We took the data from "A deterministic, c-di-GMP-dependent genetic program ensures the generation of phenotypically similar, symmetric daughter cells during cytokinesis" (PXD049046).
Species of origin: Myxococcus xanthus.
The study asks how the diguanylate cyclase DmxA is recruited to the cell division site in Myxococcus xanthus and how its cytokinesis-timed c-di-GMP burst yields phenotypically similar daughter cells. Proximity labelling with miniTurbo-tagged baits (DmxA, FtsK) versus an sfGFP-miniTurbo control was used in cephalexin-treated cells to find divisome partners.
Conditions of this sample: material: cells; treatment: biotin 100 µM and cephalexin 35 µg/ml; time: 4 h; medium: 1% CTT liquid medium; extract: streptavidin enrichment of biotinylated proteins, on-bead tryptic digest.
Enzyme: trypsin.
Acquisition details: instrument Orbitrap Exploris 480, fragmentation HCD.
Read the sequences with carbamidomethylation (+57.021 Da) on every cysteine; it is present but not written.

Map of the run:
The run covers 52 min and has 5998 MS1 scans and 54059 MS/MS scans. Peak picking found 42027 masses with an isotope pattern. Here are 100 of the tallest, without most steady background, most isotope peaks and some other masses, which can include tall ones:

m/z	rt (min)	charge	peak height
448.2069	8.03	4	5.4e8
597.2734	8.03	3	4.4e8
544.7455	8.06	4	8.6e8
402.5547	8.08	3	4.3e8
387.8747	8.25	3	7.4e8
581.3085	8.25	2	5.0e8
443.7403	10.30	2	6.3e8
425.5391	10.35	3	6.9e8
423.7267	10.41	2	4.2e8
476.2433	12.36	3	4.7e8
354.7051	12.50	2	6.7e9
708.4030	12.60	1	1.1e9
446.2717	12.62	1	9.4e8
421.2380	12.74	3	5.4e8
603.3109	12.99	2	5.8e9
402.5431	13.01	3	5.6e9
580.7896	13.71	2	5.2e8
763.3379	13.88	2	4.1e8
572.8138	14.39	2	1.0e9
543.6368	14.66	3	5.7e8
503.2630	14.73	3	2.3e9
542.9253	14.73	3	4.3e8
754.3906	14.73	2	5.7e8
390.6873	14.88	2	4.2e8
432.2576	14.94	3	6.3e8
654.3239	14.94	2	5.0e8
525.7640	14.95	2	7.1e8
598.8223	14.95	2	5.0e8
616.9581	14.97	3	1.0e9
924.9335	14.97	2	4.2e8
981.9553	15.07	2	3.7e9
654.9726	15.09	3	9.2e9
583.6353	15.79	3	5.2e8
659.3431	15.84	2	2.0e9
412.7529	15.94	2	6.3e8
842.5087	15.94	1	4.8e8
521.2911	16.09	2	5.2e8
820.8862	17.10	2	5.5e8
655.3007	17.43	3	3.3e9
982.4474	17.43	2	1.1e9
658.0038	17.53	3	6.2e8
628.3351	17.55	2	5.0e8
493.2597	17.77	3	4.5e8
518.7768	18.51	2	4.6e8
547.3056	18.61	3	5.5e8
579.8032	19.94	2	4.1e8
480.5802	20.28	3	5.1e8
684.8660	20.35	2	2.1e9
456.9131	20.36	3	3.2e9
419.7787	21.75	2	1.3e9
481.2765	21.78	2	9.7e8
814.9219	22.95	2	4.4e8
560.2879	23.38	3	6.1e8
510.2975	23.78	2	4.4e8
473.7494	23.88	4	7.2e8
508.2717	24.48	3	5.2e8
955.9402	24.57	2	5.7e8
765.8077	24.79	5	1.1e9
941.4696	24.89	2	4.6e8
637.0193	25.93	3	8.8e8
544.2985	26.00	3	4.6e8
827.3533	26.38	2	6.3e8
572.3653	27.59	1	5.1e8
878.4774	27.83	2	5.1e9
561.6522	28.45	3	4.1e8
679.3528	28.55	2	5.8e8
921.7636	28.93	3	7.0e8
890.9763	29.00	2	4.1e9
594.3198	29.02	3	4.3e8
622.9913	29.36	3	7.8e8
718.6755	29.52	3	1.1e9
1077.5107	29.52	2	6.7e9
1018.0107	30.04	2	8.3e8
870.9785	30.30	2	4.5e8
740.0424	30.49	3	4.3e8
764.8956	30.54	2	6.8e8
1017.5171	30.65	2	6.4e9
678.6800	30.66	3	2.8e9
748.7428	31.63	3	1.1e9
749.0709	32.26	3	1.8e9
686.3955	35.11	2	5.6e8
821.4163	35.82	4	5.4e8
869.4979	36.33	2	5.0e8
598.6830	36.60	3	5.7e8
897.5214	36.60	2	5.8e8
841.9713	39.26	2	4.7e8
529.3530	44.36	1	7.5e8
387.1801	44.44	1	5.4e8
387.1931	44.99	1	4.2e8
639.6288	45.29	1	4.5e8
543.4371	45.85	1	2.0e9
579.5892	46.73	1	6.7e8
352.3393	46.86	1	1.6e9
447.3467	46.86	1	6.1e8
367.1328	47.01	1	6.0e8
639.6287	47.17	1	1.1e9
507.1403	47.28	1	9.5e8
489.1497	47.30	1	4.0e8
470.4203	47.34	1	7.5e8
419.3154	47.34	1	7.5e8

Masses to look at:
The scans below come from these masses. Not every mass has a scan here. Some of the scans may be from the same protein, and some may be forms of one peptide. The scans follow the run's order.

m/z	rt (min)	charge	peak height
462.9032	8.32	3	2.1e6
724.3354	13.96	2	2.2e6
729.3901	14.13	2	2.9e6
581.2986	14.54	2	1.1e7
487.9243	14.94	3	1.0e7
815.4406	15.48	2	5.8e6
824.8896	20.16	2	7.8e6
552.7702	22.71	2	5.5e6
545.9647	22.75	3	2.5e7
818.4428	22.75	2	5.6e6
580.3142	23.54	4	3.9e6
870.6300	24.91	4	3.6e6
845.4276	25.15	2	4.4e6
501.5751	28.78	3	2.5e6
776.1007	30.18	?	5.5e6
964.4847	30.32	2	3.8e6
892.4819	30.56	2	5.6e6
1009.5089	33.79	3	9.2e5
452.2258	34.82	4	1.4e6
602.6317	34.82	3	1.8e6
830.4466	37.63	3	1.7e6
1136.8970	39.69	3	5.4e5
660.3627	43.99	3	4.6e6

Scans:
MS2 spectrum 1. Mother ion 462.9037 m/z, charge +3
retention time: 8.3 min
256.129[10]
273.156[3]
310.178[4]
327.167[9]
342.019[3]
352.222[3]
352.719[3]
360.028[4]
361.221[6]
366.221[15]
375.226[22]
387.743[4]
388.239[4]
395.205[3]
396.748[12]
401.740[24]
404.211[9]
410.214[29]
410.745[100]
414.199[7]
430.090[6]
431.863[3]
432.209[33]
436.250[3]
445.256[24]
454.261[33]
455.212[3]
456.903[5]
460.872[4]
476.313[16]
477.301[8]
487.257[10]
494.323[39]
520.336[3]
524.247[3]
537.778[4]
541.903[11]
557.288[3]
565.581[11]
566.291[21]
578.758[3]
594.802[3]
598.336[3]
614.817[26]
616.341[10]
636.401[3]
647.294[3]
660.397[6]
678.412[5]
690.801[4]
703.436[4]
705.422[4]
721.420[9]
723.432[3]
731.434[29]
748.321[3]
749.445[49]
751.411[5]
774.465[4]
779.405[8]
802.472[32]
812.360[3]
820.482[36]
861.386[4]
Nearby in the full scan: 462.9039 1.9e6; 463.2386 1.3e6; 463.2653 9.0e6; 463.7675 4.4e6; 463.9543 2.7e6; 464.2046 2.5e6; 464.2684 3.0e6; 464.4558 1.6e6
Peptide: GTPGTPERETSVR 90%
From: Vitamin B12-dependent ribonucleotide reductase (MXAN_2925, Q1D887)
Annotated peaks:
mz,ion
410.21,y11^3
614.82,y11^2
566.29,y10^2
487.26,y8^2
256.13,b3
414.20,b5
361.22,y3
456.90,parent-H2O^3
537.78,y9^2
557.29,y10-H2O^2

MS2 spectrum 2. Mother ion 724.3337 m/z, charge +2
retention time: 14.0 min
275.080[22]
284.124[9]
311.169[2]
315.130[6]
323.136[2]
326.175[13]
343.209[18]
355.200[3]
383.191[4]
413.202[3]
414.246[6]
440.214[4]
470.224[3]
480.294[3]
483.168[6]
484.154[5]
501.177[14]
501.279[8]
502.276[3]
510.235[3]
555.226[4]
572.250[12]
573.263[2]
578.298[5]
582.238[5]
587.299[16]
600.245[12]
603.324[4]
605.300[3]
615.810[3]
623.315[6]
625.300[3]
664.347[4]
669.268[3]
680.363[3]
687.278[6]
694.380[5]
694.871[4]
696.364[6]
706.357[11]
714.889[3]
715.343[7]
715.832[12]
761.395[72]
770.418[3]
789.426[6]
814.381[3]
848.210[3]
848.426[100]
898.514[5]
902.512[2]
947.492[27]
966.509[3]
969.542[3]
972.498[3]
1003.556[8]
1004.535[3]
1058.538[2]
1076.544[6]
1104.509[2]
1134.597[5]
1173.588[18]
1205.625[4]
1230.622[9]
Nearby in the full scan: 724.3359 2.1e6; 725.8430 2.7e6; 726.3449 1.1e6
Peptide: CGGPEVSPYSAPAR 99%
From: Lipase (BHS09_10390, A0AAE6FY08)
Annotated peaks:
mz,ion
848.43,y8
761.40,y7
947.49,y9
275.08,b3
343.21,y3
1173.59,y11
587.30,y11^2
501.18,b5
600.25,b6
572.25,a6
1230.62,y12
284.12,internal-GPE
501.28,y5
1076.54,y10
414.25,y4
687.28,b7
483.17,b5-H2O
578.30,y11-H2O^2
582.24,b6-H2O
383.19,internal-GPEV
664.35,y6
669.27,b7-H2O
413.20,internal-PEVS
615.81,y12^2

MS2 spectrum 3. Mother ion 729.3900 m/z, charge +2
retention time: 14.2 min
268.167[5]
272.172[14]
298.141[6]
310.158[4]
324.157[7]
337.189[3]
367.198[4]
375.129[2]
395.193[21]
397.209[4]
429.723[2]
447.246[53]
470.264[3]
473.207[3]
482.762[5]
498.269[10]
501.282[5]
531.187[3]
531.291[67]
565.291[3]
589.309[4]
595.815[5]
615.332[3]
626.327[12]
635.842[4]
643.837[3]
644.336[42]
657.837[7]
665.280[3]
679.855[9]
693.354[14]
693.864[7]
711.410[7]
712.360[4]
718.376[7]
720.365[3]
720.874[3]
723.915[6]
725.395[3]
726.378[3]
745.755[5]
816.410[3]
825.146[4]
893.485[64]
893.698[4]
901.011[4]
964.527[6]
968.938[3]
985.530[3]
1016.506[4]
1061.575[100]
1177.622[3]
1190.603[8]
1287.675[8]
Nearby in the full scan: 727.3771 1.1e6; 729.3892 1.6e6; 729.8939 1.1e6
Peptide: VAPEPAPAVQPEPR 99%
From: Vitamin B12-dependent ribonucleotide reductase (MXAN_2925, Q1D887)
Annotated peaks:
mz,ion
1061.58,y10
531.29,y10^2
893.49,y8
447.25,y8^2
644.34,y12^2
395.19,internal-APEP
272.17,y2
626.33,y5
498.27,y4
679.86,y13^2
1190.60,y11
1287.68,y12
324.16,internal-PEP
964.53,y9
298.14,internal-APE
595.82,y11^2
482.76,y9^2
268.17,b3
397.21,b4
720.87,parent-NH3^2
725.40,y6
565.29,b6
337.19,internal-PAPA

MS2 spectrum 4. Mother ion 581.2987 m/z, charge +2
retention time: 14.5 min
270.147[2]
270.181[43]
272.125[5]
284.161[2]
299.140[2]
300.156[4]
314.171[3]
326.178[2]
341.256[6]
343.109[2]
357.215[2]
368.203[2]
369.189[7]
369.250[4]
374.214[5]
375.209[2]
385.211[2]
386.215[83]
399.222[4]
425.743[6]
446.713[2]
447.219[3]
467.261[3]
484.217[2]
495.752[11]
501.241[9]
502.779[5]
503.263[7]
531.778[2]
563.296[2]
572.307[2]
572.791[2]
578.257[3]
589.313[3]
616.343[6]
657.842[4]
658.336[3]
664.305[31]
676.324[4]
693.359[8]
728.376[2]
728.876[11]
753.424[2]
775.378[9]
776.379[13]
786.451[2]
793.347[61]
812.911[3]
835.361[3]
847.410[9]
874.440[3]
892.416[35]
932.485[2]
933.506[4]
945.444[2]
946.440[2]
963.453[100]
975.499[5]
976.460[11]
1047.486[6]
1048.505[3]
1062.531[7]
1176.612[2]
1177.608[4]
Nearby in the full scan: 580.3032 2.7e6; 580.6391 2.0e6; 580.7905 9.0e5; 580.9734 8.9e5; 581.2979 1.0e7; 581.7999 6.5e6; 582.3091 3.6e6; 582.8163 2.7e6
Peptide: VVAVEYDPNR 99%
From: Large ribosomal subunit protein uL2 (rplB, Q1D772)
Annotated peaks:
mz,ion
963.45,y8
386.22,y3
793.35,y6
270.18,b3
892.42,y7
664.31,y5
776.38,b7
501.24,y4
369.19,y3-NH3
1062.53,y9
341.26,a4
399.22,internal-VAVE
300.16,internal-AVE
369.25,b4
447.22,y7^2 13C
446.71,y7^2
368.20,y3-H2O
572.79,parent-NH3^2
484.22,y4-NH3
946.44,y8-H2O 13C
945.44,y8-H2O
Looks chimeric with: IAEACLEGAAR/2 at m/z 580.79, with b3 314.17, y4 374.21, b4 385.21, y6 616.34, y8 847.41, y10 1047.49

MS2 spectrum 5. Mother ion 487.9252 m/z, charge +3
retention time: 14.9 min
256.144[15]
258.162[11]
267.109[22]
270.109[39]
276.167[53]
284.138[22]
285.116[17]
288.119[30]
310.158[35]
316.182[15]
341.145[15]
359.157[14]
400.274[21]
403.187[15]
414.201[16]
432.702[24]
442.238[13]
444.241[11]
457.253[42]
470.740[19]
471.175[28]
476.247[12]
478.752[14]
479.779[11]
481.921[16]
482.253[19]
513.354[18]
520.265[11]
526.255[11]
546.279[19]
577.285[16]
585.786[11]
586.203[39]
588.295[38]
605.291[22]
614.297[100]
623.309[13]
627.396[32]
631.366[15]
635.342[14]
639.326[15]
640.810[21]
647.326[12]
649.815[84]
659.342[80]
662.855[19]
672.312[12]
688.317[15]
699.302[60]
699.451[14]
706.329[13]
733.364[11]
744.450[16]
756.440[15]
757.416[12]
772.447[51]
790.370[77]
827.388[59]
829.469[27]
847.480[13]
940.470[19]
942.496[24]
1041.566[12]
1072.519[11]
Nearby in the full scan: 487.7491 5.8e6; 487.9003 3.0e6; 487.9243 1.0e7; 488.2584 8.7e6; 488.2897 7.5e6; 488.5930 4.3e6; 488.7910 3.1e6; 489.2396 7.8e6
Peptide: HPWVGEENIRPK 99%
From: DEAD/DEAH box helicase (BHS09_22640, A0AAE6G2L0)
Annotated peaks:
mz,ion
649.82,b11-NH3^2
627.40,y5
942.50,y8
400.27,y3
482.25,parent-NH3^3
662.86,y11^2
513.35,y4
577.29,b5
481.92,parent-H2O^3
688.32,b6-H2O
403.19,b3-H2O
756.44,y6
706.33,b6
442.24,y11^3
1041.57,y9
520.27,b4

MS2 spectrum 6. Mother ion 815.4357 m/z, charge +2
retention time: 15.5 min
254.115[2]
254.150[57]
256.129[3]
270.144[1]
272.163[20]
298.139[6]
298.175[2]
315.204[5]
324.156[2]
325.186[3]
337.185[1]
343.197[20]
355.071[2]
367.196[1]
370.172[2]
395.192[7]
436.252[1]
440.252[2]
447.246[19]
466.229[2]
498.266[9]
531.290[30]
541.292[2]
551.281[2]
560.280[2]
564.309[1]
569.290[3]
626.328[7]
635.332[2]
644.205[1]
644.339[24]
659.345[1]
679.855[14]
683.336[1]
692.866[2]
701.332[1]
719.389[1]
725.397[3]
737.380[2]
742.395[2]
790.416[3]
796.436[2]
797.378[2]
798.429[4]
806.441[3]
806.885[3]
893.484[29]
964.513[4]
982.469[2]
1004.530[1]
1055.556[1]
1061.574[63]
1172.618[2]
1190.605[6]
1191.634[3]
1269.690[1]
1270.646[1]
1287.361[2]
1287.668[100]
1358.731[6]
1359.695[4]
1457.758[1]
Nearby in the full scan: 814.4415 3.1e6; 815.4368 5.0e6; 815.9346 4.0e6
Against scan 3, the neutral mass is about 172.09 Da heavier. The peaks in common include scan 3's y8^2, y9, y10, y10^2, y11, y12, y12^2 and y13^2. Moved by the same mass: that scan's b3 to 440.25 (b5 here), b4 to 569.29 (b6 here), b6 to 737.38 (b8 here).
Peptide: ATVAPEPAPAVQPEPR 99%
From: Vitamin B12-dependent ribonucleotide reductase (MXAN_2925, Q1D887)
Annotated peaks:
mz,ion
1287.67,y12
1061.57,y10
254.15,b3-H2O
531.29,y10^2
893.48,y8
644.34,y12^2
343.20,b4
272.16,b3
447.25,y8^2
679.86,y13^2
498.27,y4
626.33,y5
395.19,internal-APEP
298.14,internal-APE
1190.61,y11
1358.73,y13
315.20,a4
964.51,y9
569.29,b6
806.44,parent-H2O^2
325.19,b4-H2O
725.40,y6
635.33,y12-H2O^2
324.16,internal-PEP
551.28,b6-H2O
737.38,b8
440.25,b5
796.44,y7
1172.62,y11-H2O
1004.53,b11
1270.65,y12-NH3
337.19,internal-PAPA
436.25,internal-PAPAV
1457.76,y14

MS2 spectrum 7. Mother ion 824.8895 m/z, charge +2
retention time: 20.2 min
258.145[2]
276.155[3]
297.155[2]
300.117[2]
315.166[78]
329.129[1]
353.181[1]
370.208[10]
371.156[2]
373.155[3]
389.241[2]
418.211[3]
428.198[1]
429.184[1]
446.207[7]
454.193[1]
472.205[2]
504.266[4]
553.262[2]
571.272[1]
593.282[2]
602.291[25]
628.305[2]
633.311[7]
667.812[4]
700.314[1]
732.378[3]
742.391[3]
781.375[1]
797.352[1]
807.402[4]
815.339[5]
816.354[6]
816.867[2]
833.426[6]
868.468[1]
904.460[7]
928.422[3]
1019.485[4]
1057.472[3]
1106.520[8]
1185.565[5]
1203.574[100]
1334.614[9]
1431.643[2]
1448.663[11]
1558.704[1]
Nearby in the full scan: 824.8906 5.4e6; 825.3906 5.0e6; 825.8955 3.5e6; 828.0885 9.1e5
Peptide: TVNMPSDATVEDIEK 99%
From: Vitamin B12-dependent ribonucleotide reductase (MXAN_2925, Q1D887)
Annotated peaks:
mz,ion
1203.57,y11
315.17,b3
602.29,y11^2
1448.66,y13
1334.61,y12
1106.52,y10
446.21,b4
633.31,y5
904.46,y8
833.43,y7
816.35,b8
1185.57,y11-H2O
1019.49,y9
667.81,y12^2
504.27,y4
732.38,y6
418.21,a4
276.16,y2
1431.64,y13-NH3
593.28,y11-H2O^2
300.12,internal-PSD
371.16,internal-PSDA
297.16,b3-H2O
389.24,y3
472.21,internal-PSDAT
258.15,y2-H2O
428.20,b4-H2O
429.18,b4-NH3
571.27,internal-PSDATV

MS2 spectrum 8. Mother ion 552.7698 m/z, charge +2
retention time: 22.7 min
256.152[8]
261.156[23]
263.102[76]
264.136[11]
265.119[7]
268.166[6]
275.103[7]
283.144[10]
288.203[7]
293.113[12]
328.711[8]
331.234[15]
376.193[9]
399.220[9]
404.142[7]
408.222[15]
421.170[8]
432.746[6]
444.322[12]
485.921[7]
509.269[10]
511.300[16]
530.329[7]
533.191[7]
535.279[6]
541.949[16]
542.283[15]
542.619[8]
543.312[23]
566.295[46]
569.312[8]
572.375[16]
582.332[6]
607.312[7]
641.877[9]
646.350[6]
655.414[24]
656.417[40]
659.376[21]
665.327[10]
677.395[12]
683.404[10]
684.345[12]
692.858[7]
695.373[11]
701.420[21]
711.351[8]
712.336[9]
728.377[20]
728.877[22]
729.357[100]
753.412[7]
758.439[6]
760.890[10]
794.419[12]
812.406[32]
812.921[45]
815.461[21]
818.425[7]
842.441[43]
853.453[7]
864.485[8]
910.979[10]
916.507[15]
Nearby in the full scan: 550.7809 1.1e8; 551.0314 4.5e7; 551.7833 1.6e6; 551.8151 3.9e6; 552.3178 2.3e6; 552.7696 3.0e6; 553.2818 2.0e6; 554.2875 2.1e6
Peptide: DFIYGTFNK 99%
From: DEAD/DEAH box helicase (BHS09_22640, A0AAE6G2L0)
Annotated peaks:
mz,ion
729.36,y6
263.10,b2
566.30,y5
842.44,y7
261.16,y2
408.22,y3
509.27,y4
712.34,y6-NH3
376.19,b3
711.35,y6-H2O

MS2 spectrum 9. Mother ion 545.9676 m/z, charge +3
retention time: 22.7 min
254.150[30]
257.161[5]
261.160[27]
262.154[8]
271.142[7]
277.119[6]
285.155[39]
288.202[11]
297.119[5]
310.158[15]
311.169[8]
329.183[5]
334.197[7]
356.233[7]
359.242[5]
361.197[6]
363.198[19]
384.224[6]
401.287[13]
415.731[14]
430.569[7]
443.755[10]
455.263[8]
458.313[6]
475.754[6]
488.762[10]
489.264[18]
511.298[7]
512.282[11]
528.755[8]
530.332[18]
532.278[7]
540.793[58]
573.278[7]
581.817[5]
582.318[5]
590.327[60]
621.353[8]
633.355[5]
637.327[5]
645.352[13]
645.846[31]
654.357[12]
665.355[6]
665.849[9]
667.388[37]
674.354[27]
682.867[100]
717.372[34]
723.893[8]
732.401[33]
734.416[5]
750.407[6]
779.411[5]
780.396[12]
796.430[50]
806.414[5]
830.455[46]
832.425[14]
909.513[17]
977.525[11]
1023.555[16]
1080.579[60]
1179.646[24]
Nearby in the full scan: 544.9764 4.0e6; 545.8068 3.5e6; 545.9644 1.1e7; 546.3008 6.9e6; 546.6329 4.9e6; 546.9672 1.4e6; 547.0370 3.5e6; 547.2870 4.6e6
Peptide: ATVGQVGNIEHEIIR 99%
From: Large ribosomal subunit protein uL2 (rplB, Q1D772)
Annotated peaks:
mz,ion
682.87,y12^2
590.33,y10^2
1080.58,y9
540.79,y9^2
796.43,y6
285.16,internal-VGQ
667.39,y5
732.40,y13^2
645.85,y11-NH3^2
254.15,b3-H2O
674.35,y12-NH3^2
1179.65,y10
530.33,y4
909.51,y7
1023.56,y8
645.35,y11-H2O^2
401.29,y3
654.36,y11^2
288.20,y2
512.28,y8^2
311.17,b4-H2O
455.26,y7^2
723.89,y13-NH3^2
271.14,internal-VGN
334.20,y5^2
532.28,y9-NH3^2
384.22,internal-VGQV
779.41,y6-NH3
582.32,y10-NH3^2 13C
329.18,b4
581.82,y10-NH3^2

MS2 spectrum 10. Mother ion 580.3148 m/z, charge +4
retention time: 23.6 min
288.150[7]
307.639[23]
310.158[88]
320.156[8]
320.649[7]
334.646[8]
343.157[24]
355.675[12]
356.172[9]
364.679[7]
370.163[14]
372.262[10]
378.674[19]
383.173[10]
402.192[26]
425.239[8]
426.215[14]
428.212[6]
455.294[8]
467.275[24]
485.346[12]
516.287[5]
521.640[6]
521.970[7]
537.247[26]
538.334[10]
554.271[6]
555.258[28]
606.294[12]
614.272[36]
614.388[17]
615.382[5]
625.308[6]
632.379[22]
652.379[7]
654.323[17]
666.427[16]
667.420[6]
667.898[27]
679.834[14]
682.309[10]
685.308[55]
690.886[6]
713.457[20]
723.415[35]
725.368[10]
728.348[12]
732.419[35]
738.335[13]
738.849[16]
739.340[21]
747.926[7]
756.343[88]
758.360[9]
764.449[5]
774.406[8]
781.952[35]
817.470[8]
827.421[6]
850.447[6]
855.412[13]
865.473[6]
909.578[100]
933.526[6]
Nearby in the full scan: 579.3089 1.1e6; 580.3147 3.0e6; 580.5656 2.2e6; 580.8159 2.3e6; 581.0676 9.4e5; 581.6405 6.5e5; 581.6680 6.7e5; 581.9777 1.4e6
Peptide: MRNPDAAVEAK[Biotin]PVVELKPK 90%
From: DEAD/DEAH box helicase (BHS09_22640, A0AAE6G2L0)
Annotated peaks:
mz,ion
909.58,y8
756.34,b7
685.31,b6
614.27,b5
723.42,y11-H2O^2
781.95,y12^2
732.42,y11^2
555.26,internal-EAK[Biotin]
667.90,y10^2
537.25,internal-EAK[Biotin]-H2O
402.19,b3
343.16,b6^2
307.64,b5^2
632.38,y9^2
713.46,y6
378.67,b7^2
614.39,y5
426.22,internal-AK[Biotin]
370.16,b7-NH3^2
738.34,b7-H2O
855.41,b8
728.35,a7
485.35,y4
372.26,y3
455.29,y8^2
425.24,internal-PVVE
334.65,b6-NH3^2
817.47,y13^2
288.15,b2
521.97,y12^3 13C
521.64,y12^3
428.21,b8^2
827.42,a8

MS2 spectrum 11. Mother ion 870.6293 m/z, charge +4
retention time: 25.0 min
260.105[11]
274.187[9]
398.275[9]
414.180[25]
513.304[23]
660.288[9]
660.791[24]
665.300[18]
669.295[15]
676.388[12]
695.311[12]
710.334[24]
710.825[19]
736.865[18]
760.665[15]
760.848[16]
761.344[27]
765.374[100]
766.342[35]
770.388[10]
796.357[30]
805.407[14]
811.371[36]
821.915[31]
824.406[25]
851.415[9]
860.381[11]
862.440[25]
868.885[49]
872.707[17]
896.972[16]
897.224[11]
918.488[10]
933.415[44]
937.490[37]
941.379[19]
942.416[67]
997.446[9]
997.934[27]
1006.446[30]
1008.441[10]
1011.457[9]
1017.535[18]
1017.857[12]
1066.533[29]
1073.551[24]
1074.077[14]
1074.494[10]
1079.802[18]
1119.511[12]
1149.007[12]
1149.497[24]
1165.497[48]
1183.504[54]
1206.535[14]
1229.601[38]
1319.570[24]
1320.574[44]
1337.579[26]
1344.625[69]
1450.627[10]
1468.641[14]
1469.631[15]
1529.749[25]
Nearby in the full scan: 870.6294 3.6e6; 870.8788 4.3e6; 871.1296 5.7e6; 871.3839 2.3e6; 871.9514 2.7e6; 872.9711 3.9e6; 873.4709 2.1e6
Peptide: EISEAAHLCGDPGMQFDTTVNSWHTCSTTAR 99%
From: Vitamin B12-dependent ribonucleotide reductase (MXAN_2925, Q1D887)
Annotated peaks:
mz,ion
942.42,y16^2
1183.50,b11
868.89,y15^2
1165.50,b11-H2O
933.42,y8
1320.57,y11
811.37,y14^2
766.34,y20^3
1006.45,y17^2
796.36,y7
997.93,y17-NH3^2
761.34,y13^2 13C
1337.58,b13
414.18,internal-PGMQ
1319.57,b13-H2O
710.33,y12^2
660.79,y11^2
1079.80,y29^3
760.85,y13^2
669.30,b13^2
1206.54,y10
1468.64,b14
1119.51,y9
1149.01,y20^2
695.31,y6
260.11,internal-MQ
860.38,y15-NH3^2
1450.63,b14-H2O
997.45,y17-H2O^2
1011.46,b9
851.42,b8
660.29,b13-H2O^2
Looks chimeric with: VLGKDYELNCYLVR/2 at m/z 871.45, with y2 274.19, b4 398.28, b5 513.30, b7 805.41, y6 824.41, b8 918.49, y7 937.49, y8 1066.53, y9 1229.60, y10 1344.63, y12 1529.75

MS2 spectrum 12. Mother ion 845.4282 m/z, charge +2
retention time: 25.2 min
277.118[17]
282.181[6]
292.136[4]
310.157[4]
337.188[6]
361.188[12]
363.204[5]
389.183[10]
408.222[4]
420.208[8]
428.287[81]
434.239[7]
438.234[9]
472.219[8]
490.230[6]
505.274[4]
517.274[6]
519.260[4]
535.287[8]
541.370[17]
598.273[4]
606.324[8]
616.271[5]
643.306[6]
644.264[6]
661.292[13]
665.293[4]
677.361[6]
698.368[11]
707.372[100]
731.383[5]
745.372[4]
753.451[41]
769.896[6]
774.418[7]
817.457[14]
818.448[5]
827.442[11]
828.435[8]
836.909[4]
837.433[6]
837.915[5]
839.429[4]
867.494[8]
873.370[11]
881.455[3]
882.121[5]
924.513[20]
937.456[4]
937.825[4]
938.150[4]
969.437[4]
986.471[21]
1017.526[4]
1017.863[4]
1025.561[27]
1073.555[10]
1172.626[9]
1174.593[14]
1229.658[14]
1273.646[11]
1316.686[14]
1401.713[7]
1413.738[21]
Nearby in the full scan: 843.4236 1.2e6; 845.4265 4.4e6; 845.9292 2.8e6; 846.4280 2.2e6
Peptide: FEPSGFTGNPDIPIAK 99%
From: Vitamin B12-dependent ribonucleotide reductase (MXAN_2925, Q1D887)
Annotated peaks:
mz,ion
707.37,y14^2
428.29,y4
753.45,y7
1025.56,y10
1413.74,y14
924.51,y9
541.37,y5
277.12,b2
1229.66,y12
1316.69,y13
698.37,y14-H2O^2
389.18,internal-PSGF
1172.63,y11
606.32,y12-H2O^2
867.49,y8
490.23,internal-PSGFT
282.18,internal-PIA
836.91,parent-NH3^2
665.29,b6

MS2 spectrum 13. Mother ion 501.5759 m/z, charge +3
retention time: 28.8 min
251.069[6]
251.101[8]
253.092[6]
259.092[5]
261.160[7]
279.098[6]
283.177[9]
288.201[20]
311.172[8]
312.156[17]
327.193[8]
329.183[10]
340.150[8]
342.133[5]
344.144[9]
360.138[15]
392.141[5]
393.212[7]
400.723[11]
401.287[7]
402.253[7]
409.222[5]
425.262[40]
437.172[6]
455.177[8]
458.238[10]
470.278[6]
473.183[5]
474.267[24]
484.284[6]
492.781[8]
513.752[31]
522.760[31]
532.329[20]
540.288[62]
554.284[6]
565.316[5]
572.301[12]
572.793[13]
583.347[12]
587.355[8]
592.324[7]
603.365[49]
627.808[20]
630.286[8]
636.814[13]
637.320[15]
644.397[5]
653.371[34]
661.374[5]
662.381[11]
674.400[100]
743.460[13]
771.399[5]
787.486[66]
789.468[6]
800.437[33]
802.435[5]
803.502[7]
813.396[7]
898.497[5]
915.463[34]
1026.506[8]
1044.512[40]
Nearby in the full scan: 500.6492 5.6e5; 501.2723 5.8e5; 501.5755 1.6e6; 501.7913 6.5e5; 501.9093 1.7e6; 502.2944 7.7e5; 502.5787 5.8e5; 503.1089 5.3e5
Peptide: TEEVEDFIDHLR 99%
From: DEAD/DEAH box helicase (BHS09_22640, A0AAE6G2L0)
Annotated peaks:
mz,ion
540.29,y4
1044.51,y8
425.26,y3
915.46,y7
653.37,y5
800.44,y6
522.76,y8^2
513.75,y8-H2O^2
288.20,y2
627.81,y10-H2O^2
637.32,y10^2 13C
360.14,b3
636.81,y10^2
572.30,y9^2
400.72,y6^2
458.24,y7^2
344.14,internal-VED
1026.51,y8-H2O
327.19,y5^2
261.16,internal-FI
253.09,internal-DH
259.09,internal-EE
392.14,internal-EDF
342.13,b3-H2O
Looks chimeric with: NTLAAMLIR/2 at m/z 501.79, with b3 329.18, y3 401.29, y4 532.33, y5 603.37, y6 674.40, y7 787.49

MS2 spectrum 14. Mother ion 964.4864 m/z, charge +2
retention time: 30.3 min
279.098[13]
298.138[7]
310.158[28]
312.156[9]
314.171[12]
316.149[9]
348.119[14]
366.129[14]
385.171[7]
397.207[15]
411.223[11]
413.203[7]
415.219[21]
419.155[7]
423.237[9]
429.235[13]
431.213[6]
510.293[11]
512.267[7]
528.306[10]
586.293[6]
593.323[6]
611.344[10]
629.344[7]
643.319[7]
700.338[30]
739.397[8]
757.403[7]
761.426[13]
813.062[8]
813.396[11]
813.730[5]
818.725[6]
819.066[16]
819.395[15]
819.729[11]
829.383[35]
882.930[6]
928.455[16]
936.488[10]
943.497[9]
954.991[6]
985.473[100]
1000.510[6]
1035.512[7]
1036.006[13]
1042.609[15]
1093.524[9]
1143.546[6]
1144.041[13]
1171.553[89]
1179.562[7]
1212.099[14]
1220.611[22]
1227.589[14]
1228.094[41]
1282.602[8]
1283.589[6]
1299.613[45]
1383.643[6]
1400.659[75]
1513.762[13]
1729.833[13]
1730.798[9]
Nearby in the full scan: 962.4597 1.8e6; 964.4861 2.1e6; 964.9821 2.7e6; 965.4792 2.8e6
Peptide: VVDTLTQWGVEGGYFTR 90%
From: Vitamin B12-dependent ribonucleotide reductase (MXAN_2925, Q1D887)
Annotated peaks:
mz,ion
985.47,y9
1171.55,y10
1400.66,y12
1299.61,y11
829.38,y7
700.34,y6
415.22,b4
928.46,y8
397.21,b4-H2O
429.24,internal-VDTL
1513.76,y13
1729.83,y15
314.17,b3
510.29,b5-H2O
528.31,b5
611.34,b6-H2O
943.50,b8
316.15,internal-VDT
423.24,y3
1282.60,y11-NH3
739.40,b7-H2O
629.34,b6
757.40,b7
298.14,internal-VDT-H2O
643.32,y5
1383.64,y12-NH3
1000.51,b9
431.21,internal-DTLT
586.29,y4

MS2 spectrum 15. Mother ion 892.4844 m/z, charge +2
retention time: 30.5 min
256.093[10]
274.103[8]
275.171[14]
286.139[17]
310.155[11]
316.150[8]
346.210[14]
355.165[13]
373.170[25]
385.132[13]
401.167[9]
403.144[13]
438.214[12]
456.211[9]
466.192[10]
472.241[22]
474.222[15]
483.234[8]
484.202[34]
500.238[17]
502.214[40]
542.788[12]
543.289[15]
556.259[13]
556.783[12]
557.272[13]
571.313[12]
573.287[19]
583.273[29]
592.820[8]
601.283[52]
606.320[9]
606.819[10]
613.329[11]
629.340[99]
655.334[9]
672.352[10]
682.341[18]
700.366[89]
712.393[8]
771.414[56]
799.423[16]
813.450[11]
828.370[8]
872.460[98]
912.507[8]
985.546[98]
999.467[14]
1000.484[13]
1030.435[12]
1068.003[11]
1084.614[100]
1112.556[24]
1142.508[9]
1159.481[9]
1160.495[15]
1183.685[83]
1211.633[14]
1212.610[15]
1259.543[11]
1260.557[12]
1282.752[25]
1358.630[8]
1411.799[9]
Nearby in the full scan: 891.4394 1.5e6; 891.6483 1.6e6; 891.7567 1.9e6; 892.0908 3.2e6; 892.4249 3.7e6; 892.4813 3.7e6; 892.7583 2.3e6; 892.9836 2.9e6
Peptide: VEGSEVVVLTAAPWAGAK 99%
From: Fumarylacetoacetate hydrolase family protein (HNV28_09400, A0A7Y4IFZ4)
Annotated peaks:
mz,ion
1084.61,y11
629.34,y6
872.46,y9
985.55,y10
1183.69,y12
771.41,y8
601.28,b6
502.21,b5
484.20,b5-H2O
583.27,b6-H2O
1282.75,y13
373.17,b4
573.29,a6
682.34,b7-H2O
286.14,b3
799.42,b8
474.22,a5
346.21,y4
275.17,y3
355.17,b4-H2O
403.14,internal-EGSE
256.09,internal-EGS-H2O
1411.80,y14
274.10,internal-EGS
316.15,internal-SEV
483.23,internal-PWAGA
912.51,b9

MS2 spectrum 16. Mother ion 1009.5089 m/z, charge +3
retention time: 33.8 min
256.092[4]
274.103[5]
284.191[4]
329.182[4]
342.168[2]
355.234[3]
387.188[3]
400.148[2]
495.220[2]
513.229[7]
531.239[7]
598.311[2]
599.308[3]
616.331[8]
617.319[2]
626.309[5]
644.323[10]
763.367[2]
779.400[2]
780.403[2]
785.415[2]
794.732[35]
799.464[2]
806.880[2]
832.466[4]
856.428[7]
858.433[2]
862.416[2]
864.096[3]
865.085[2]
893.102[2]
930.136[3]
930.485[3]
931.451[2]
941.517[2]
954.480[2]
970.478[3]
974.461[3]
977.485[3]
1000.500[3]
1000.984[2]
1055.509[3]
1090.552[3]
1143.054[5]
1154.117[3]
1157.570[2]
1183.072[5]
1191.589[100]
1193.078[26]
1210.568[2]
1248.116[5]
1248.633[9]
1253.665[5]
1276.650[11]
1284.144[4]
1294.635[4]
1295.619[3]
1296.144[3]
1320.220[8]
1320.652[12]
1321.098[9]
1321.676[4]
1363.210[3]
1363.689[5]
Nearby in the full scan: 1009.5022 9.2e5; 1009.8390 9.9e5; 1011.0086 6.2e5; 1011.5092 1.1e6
Peptide: ASDLSGLPPTFIDVGGAETFRDEAVAYAR isolated at M+1 90%
From: Lipase (BHS09_10390, A0AAE6FY08)
Annotated peaks:
mz,ion
1191.59,y22^2
1276.65,y24^2
644.32,b7
616.33,a7
513.23,b6-H2O
856.43,y16^2
531.24,b6
1143.05,y21^2
1183.07,y22-NH3^2
626.31,b7-H2O
274.10,b3
1248.12,y23^2
256.09,b3-H2O
599.31,y10^2
387.19,b4
970.48,y18^2
780.40,y7 13C
806.88,y15^2
779.40,y7

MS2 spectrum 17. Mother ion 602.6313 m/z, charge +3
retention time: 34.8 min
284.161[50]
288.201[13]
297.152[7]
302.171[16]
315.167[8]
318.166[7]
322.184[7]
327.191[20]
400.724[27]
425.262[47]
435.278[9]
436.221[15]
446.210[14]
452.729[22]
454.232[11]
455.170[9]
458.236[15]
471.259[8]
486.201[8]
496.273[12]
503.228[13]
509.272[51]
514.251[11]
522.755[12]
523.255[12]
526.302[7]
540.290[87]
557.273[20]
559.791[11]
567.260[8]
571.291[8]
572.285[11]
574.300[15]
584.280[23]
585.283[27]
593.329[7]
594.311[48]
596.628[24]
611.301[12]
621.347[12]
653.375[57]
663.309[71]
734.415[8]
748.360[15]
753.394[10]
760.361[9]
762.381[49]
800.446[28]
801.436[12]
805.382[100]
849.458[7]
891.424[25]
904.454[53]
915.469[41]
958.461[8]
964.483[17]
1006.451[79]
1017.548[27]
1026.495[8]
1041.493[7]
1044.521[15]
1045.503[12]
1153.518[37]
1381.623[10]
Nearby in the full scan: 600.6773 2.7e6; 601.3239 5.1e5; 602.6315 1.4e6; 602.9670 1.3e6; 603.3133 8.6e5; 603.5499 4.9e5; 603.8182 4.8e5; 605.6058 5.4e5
Against scan 13, this peptide measures about 303.17 Da heavier. Shared peaks include scan 13's y5, y5^2, y6, y6^2, y7, y7^2, y8 and y8^2. Moved by the same mass: that scan's b3 to 663.31 (b5 here).
Peptide: FRTEEVEDFIDHLR 99%
From: DEAD/DEAH box helicase (BHS09_22640, A0AAE6G2L0)
Annotated peaks:
mz,ion
540.29,y4
1006.45,b8
663.31,b5
653.38,y5
762.38,b6
425.26,y3
915.47,y7
1153.52,b9
800.45,y6
400.72,y6^2
891.42,b7
596.63,parent-H2O^3
327.19,y5^2
1044.52,y8
458.24,y7^2
446.21,b7^2
288.20,y2
523.26,y4-NH3
522.76,y8^2
514.25,y8-NH3^2
572.29,y9^2
1381.62,b11
1026.50,y8-H2O
Looks chimeric with: STLVGHDTFTK/2 at m/z 603.31, with b3 302.17, y5 611.30, y6 748.36, y7 805.38, y8 904.45, b9 958.46

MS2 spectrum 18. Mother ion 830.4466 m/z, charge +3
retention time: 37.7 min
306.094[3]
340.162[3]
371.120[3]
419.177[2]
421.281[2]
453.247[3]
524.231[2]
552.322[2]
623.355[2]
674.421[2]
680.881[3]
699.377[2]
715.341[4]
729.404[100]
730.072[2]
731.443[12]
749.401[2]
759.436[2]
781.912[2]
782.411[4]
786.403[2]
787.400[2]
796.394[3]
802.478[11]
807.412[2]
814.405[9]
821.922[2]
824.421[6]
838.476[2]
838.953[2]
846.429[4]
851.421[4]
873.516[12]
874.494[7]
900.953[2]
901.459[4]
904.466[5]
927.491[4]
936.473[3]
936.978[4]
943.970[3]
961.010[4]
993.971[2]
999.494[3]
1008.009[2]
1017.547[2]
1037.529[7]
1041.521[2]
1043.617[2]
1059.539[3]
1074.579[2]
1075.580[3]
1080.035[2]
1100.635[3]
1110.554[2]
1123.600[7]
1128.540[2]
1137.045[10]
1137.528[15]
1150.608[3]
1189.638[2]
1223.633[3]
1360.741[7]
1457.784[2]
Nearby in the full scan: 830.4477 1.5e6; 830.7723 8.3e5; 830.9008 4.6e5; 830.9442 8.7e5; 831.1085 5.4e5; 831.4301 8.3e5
Peptide: FDPNQLVIFGGSGGGGLAAGTTLLAR 90%
From: Lipase (BHS09_10390, A0AAE6FY08)
Annotated peaks:
mz,ion
731.44,y7
873.52,y9
802.48,y8
814.41,b7
715.34,b6
782.41,y18^2 13C
927.49,b8
1100.64,y12
796.39,b7-H2O
453.25,internal-PNQL
340.16,internal-PNQ
1075.58,b9 13C
781.91,y18^2
1074.58,b9
838.48,y19^2
1043.62,y11
674.42,y6
699.38,y17-H2O^2

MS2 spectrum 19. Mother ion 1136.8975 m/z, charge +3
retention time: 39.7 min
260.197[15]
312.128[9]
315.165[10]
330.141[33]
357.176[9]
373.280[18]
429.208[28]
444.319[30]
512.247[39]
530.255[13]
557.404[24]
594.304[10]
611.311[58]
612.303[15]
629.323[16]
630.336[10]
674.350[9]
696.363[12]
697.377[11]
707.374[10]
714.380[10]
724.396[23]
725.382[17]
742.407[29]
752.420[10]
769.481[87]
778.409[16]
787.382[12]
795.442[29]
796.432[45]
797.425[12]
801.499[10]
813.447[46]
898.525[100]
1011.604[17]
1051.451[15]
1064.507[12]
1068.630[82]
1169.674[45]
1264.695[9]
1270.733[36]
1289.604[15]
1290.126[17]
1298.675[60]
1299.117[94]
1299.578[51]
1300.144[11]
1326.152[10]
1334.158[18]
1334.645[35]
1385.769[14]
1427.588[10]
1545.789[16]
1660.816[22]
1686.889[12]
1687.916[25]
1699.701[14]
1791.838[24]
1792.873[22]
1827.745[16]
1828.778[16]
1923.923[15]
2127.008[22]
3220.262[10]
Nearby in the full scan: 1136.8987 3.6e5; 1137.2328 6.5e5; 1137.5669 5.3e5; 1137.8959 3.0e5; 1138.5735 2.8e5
Peptide: NSQVTVLAPTGTIGFMMDCDTTGIEPDIALIK 99%
From: Vitamin B12-dependent ribonucleotide reductase (MXAN_2925, Q1D887)
Annotated peaks:
mz,ion
898.53,y8
769.48,y7
1068.63,y10
611.31,b6-H2O
813.45,b8
1169.67,y11
796.43,b8-NH3
512.25,b5-H2O
1270.73,y12
330.14,b3
444.32,y4
795.44,b8-H2O
742.41,b7
429.21,b4
1791.84,y16
557.40,y5
724.40,b7-H2O
2127.01,y19
1660.82,y15
1334.16,y25^2
373.28,y3
725.38,b7-NH3
1011.60,y9
1290.13,y24-NH3^2
629.32,b6
1545.79,y14
260.20,y2
1289.60,y24-H2O^2
612.30,b6-NH3
1385.77,y13
530.26,b5
315.17,internal-SQV
312.13,b3-H2O
357.18,internal-PTGT
1264.70,b13-H2O

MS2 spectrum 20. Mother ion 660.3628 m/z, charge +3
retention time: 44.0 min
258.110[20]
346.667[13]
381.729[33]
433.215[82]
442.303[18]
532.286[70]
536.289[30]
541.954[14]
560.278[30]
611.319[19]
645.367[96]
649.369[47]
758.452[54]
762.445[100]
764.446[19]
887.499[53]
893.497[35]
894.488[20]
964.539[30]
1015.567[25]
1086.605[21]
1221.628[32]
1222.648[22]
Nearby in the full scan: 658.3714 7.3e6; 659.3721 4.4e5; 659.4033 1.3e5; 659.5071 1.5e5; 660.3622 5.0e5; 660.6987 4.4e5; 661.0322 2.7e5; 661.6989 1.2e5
Peptide: HAVDILLMAQEIIVGNSR 99%
From: Vitamin B12-dependent ribonucleotide reductase (MXAN_2925, Q1D887)
Annotated peaks:
mz,ion
762.45,b7
645.37,y6
433.22,y4
532.29,y5
758.45,y7
887.50,y8
649.37,b6
893.50,b8
381.73,b7^2
1221.63,b11
964.54,b9
536.29,b5
1015.57,y9
1086.61,y10
894.49,b17-NH3^2
258.11,internal-QE
611.32,b11^2

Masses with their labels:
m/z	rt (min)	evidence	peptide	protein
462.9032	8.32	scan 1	GTPGTPERETSVR	Vitamin B12-dependent ribonucleotide reductase (Q1D887)
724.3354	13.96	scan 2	CGGPEVSPYSAPAR	Lipase (A0AAE6FY08)
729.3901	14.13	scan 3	VAPEPAPAVQPEPR	Vitamin B12-dependent ribonucleotide reductase (Q1D887)
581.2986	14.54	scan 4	VVAVEYDPNR	rplB
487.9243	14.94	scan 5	HPWVGEENIRPK	DEAD/DEAH box helicase (A0AAE6G2L0)
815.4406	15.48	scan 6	ATVAPEPAPAVQPEPR	Vitamin B12-dependent ribonucleotide reductase (Q1D887)
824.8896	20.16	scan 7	TVNMPSDATVEDIEK	Vitamin B12-dependent ribonucleotide reductase (Q1D887)
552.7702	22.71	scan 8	DFIYGTFNK	DEAD/DEAH box helicase (A0AAE6G2L0)
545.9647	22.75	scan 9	ATVGQVGNIEHEIIR	rplB
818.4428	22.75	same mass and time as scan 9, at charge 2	ATVGQVGNIEHEIIR	rplB
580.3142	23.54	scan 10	MRNPDAAVEAK[Biotin]PVVELKPK	DEAD/DEAH box helicase (A0AAE6G2L0)
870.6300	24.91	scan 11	EISEAAHLCGDPGMQFDTTVNSWHTCSTTAR	Vitamin B12-dependent ribonucleotide reductase (Q1D887)
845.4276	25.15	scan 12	FEPSGFTGNPDIPIAK	Vitamin B12-dependent ribonucleotide reductase (Q1D887)
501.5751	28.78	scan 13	TEEVEDFIDHLR	DEAD/DEAH box helicase (A0AAE6G2L0)
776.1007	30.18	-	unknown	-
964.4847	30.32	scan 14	VVDTLTQWGVEGGYFTR	Vitamin B12-dependent ribonucleotide reductase (Q1D887)
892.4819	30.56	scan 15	VEGSEVVVLTAAPWAGAK	Fumarylacetoacetate hydrolase family protein (A0A7Y4IFZ4)
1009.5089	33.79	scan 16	ASDLSGLPPTFIDVGGAETFRDEAVAYAR isolated at M+1	Lipase (A0AAE6FY08)
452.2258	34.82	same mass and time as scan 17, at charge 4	FRTEEVEDFIDHLR	DEAD/DEAH box helicase (A0AAE6G2L0)
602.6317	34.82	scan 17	FRTEEVEDFIDHLR	DEAD/DEAH box helicase (A0AAE6G2L0)
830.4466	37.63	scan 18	FDPNQLVIFGGSGGGGLAAGTTLLAR	Lipase (A0AAE6FY08)
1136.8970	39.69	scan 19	NSQVTVLAPTGTIGFMMDCDTTGIEPDIALIK	Vitamin B12-dependent ribonucleotide reductase (Q1D887)
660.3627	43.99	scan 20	HAVDILLMAQEIIVGNSR	Vitamin B12-dependent ribonucleotide reductase (Q1D887)

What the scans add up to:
- Scans 1, 3, 6, 7, 11, 12, 14, 19 and 20: 9 peptides of Vitamin B12-dependent ribonucleotide reductase (MXAN_2925, Q1D887). These scans cover residues 90-102, 108-124, 334-364, 406-423, 546-577, 671-685, 726-741 and 824-839 of its 930 residues.
- Scans 2, 16 and 18: 3 peptides of Lipase (BHS09_10390, A0AAE6FY08). These scans cover residues 153-178 and 230-272 of its 328 residues.
- Scans 4 and 9: 2 peptides of Large ribosomal subunit protein uL2 (rplB, Q1D772). These scans cover residues 79-88 and 191-205 of its 281 residues.
- Scans 5, 8, 10, 13 and 17: 5 peptides of DEAD/DEAH box helicase (BHS09_22640, A0AAE6G2L0). These scans cover residues 604-612, 617-628, 676-689 and 706-724 of its 849 residues.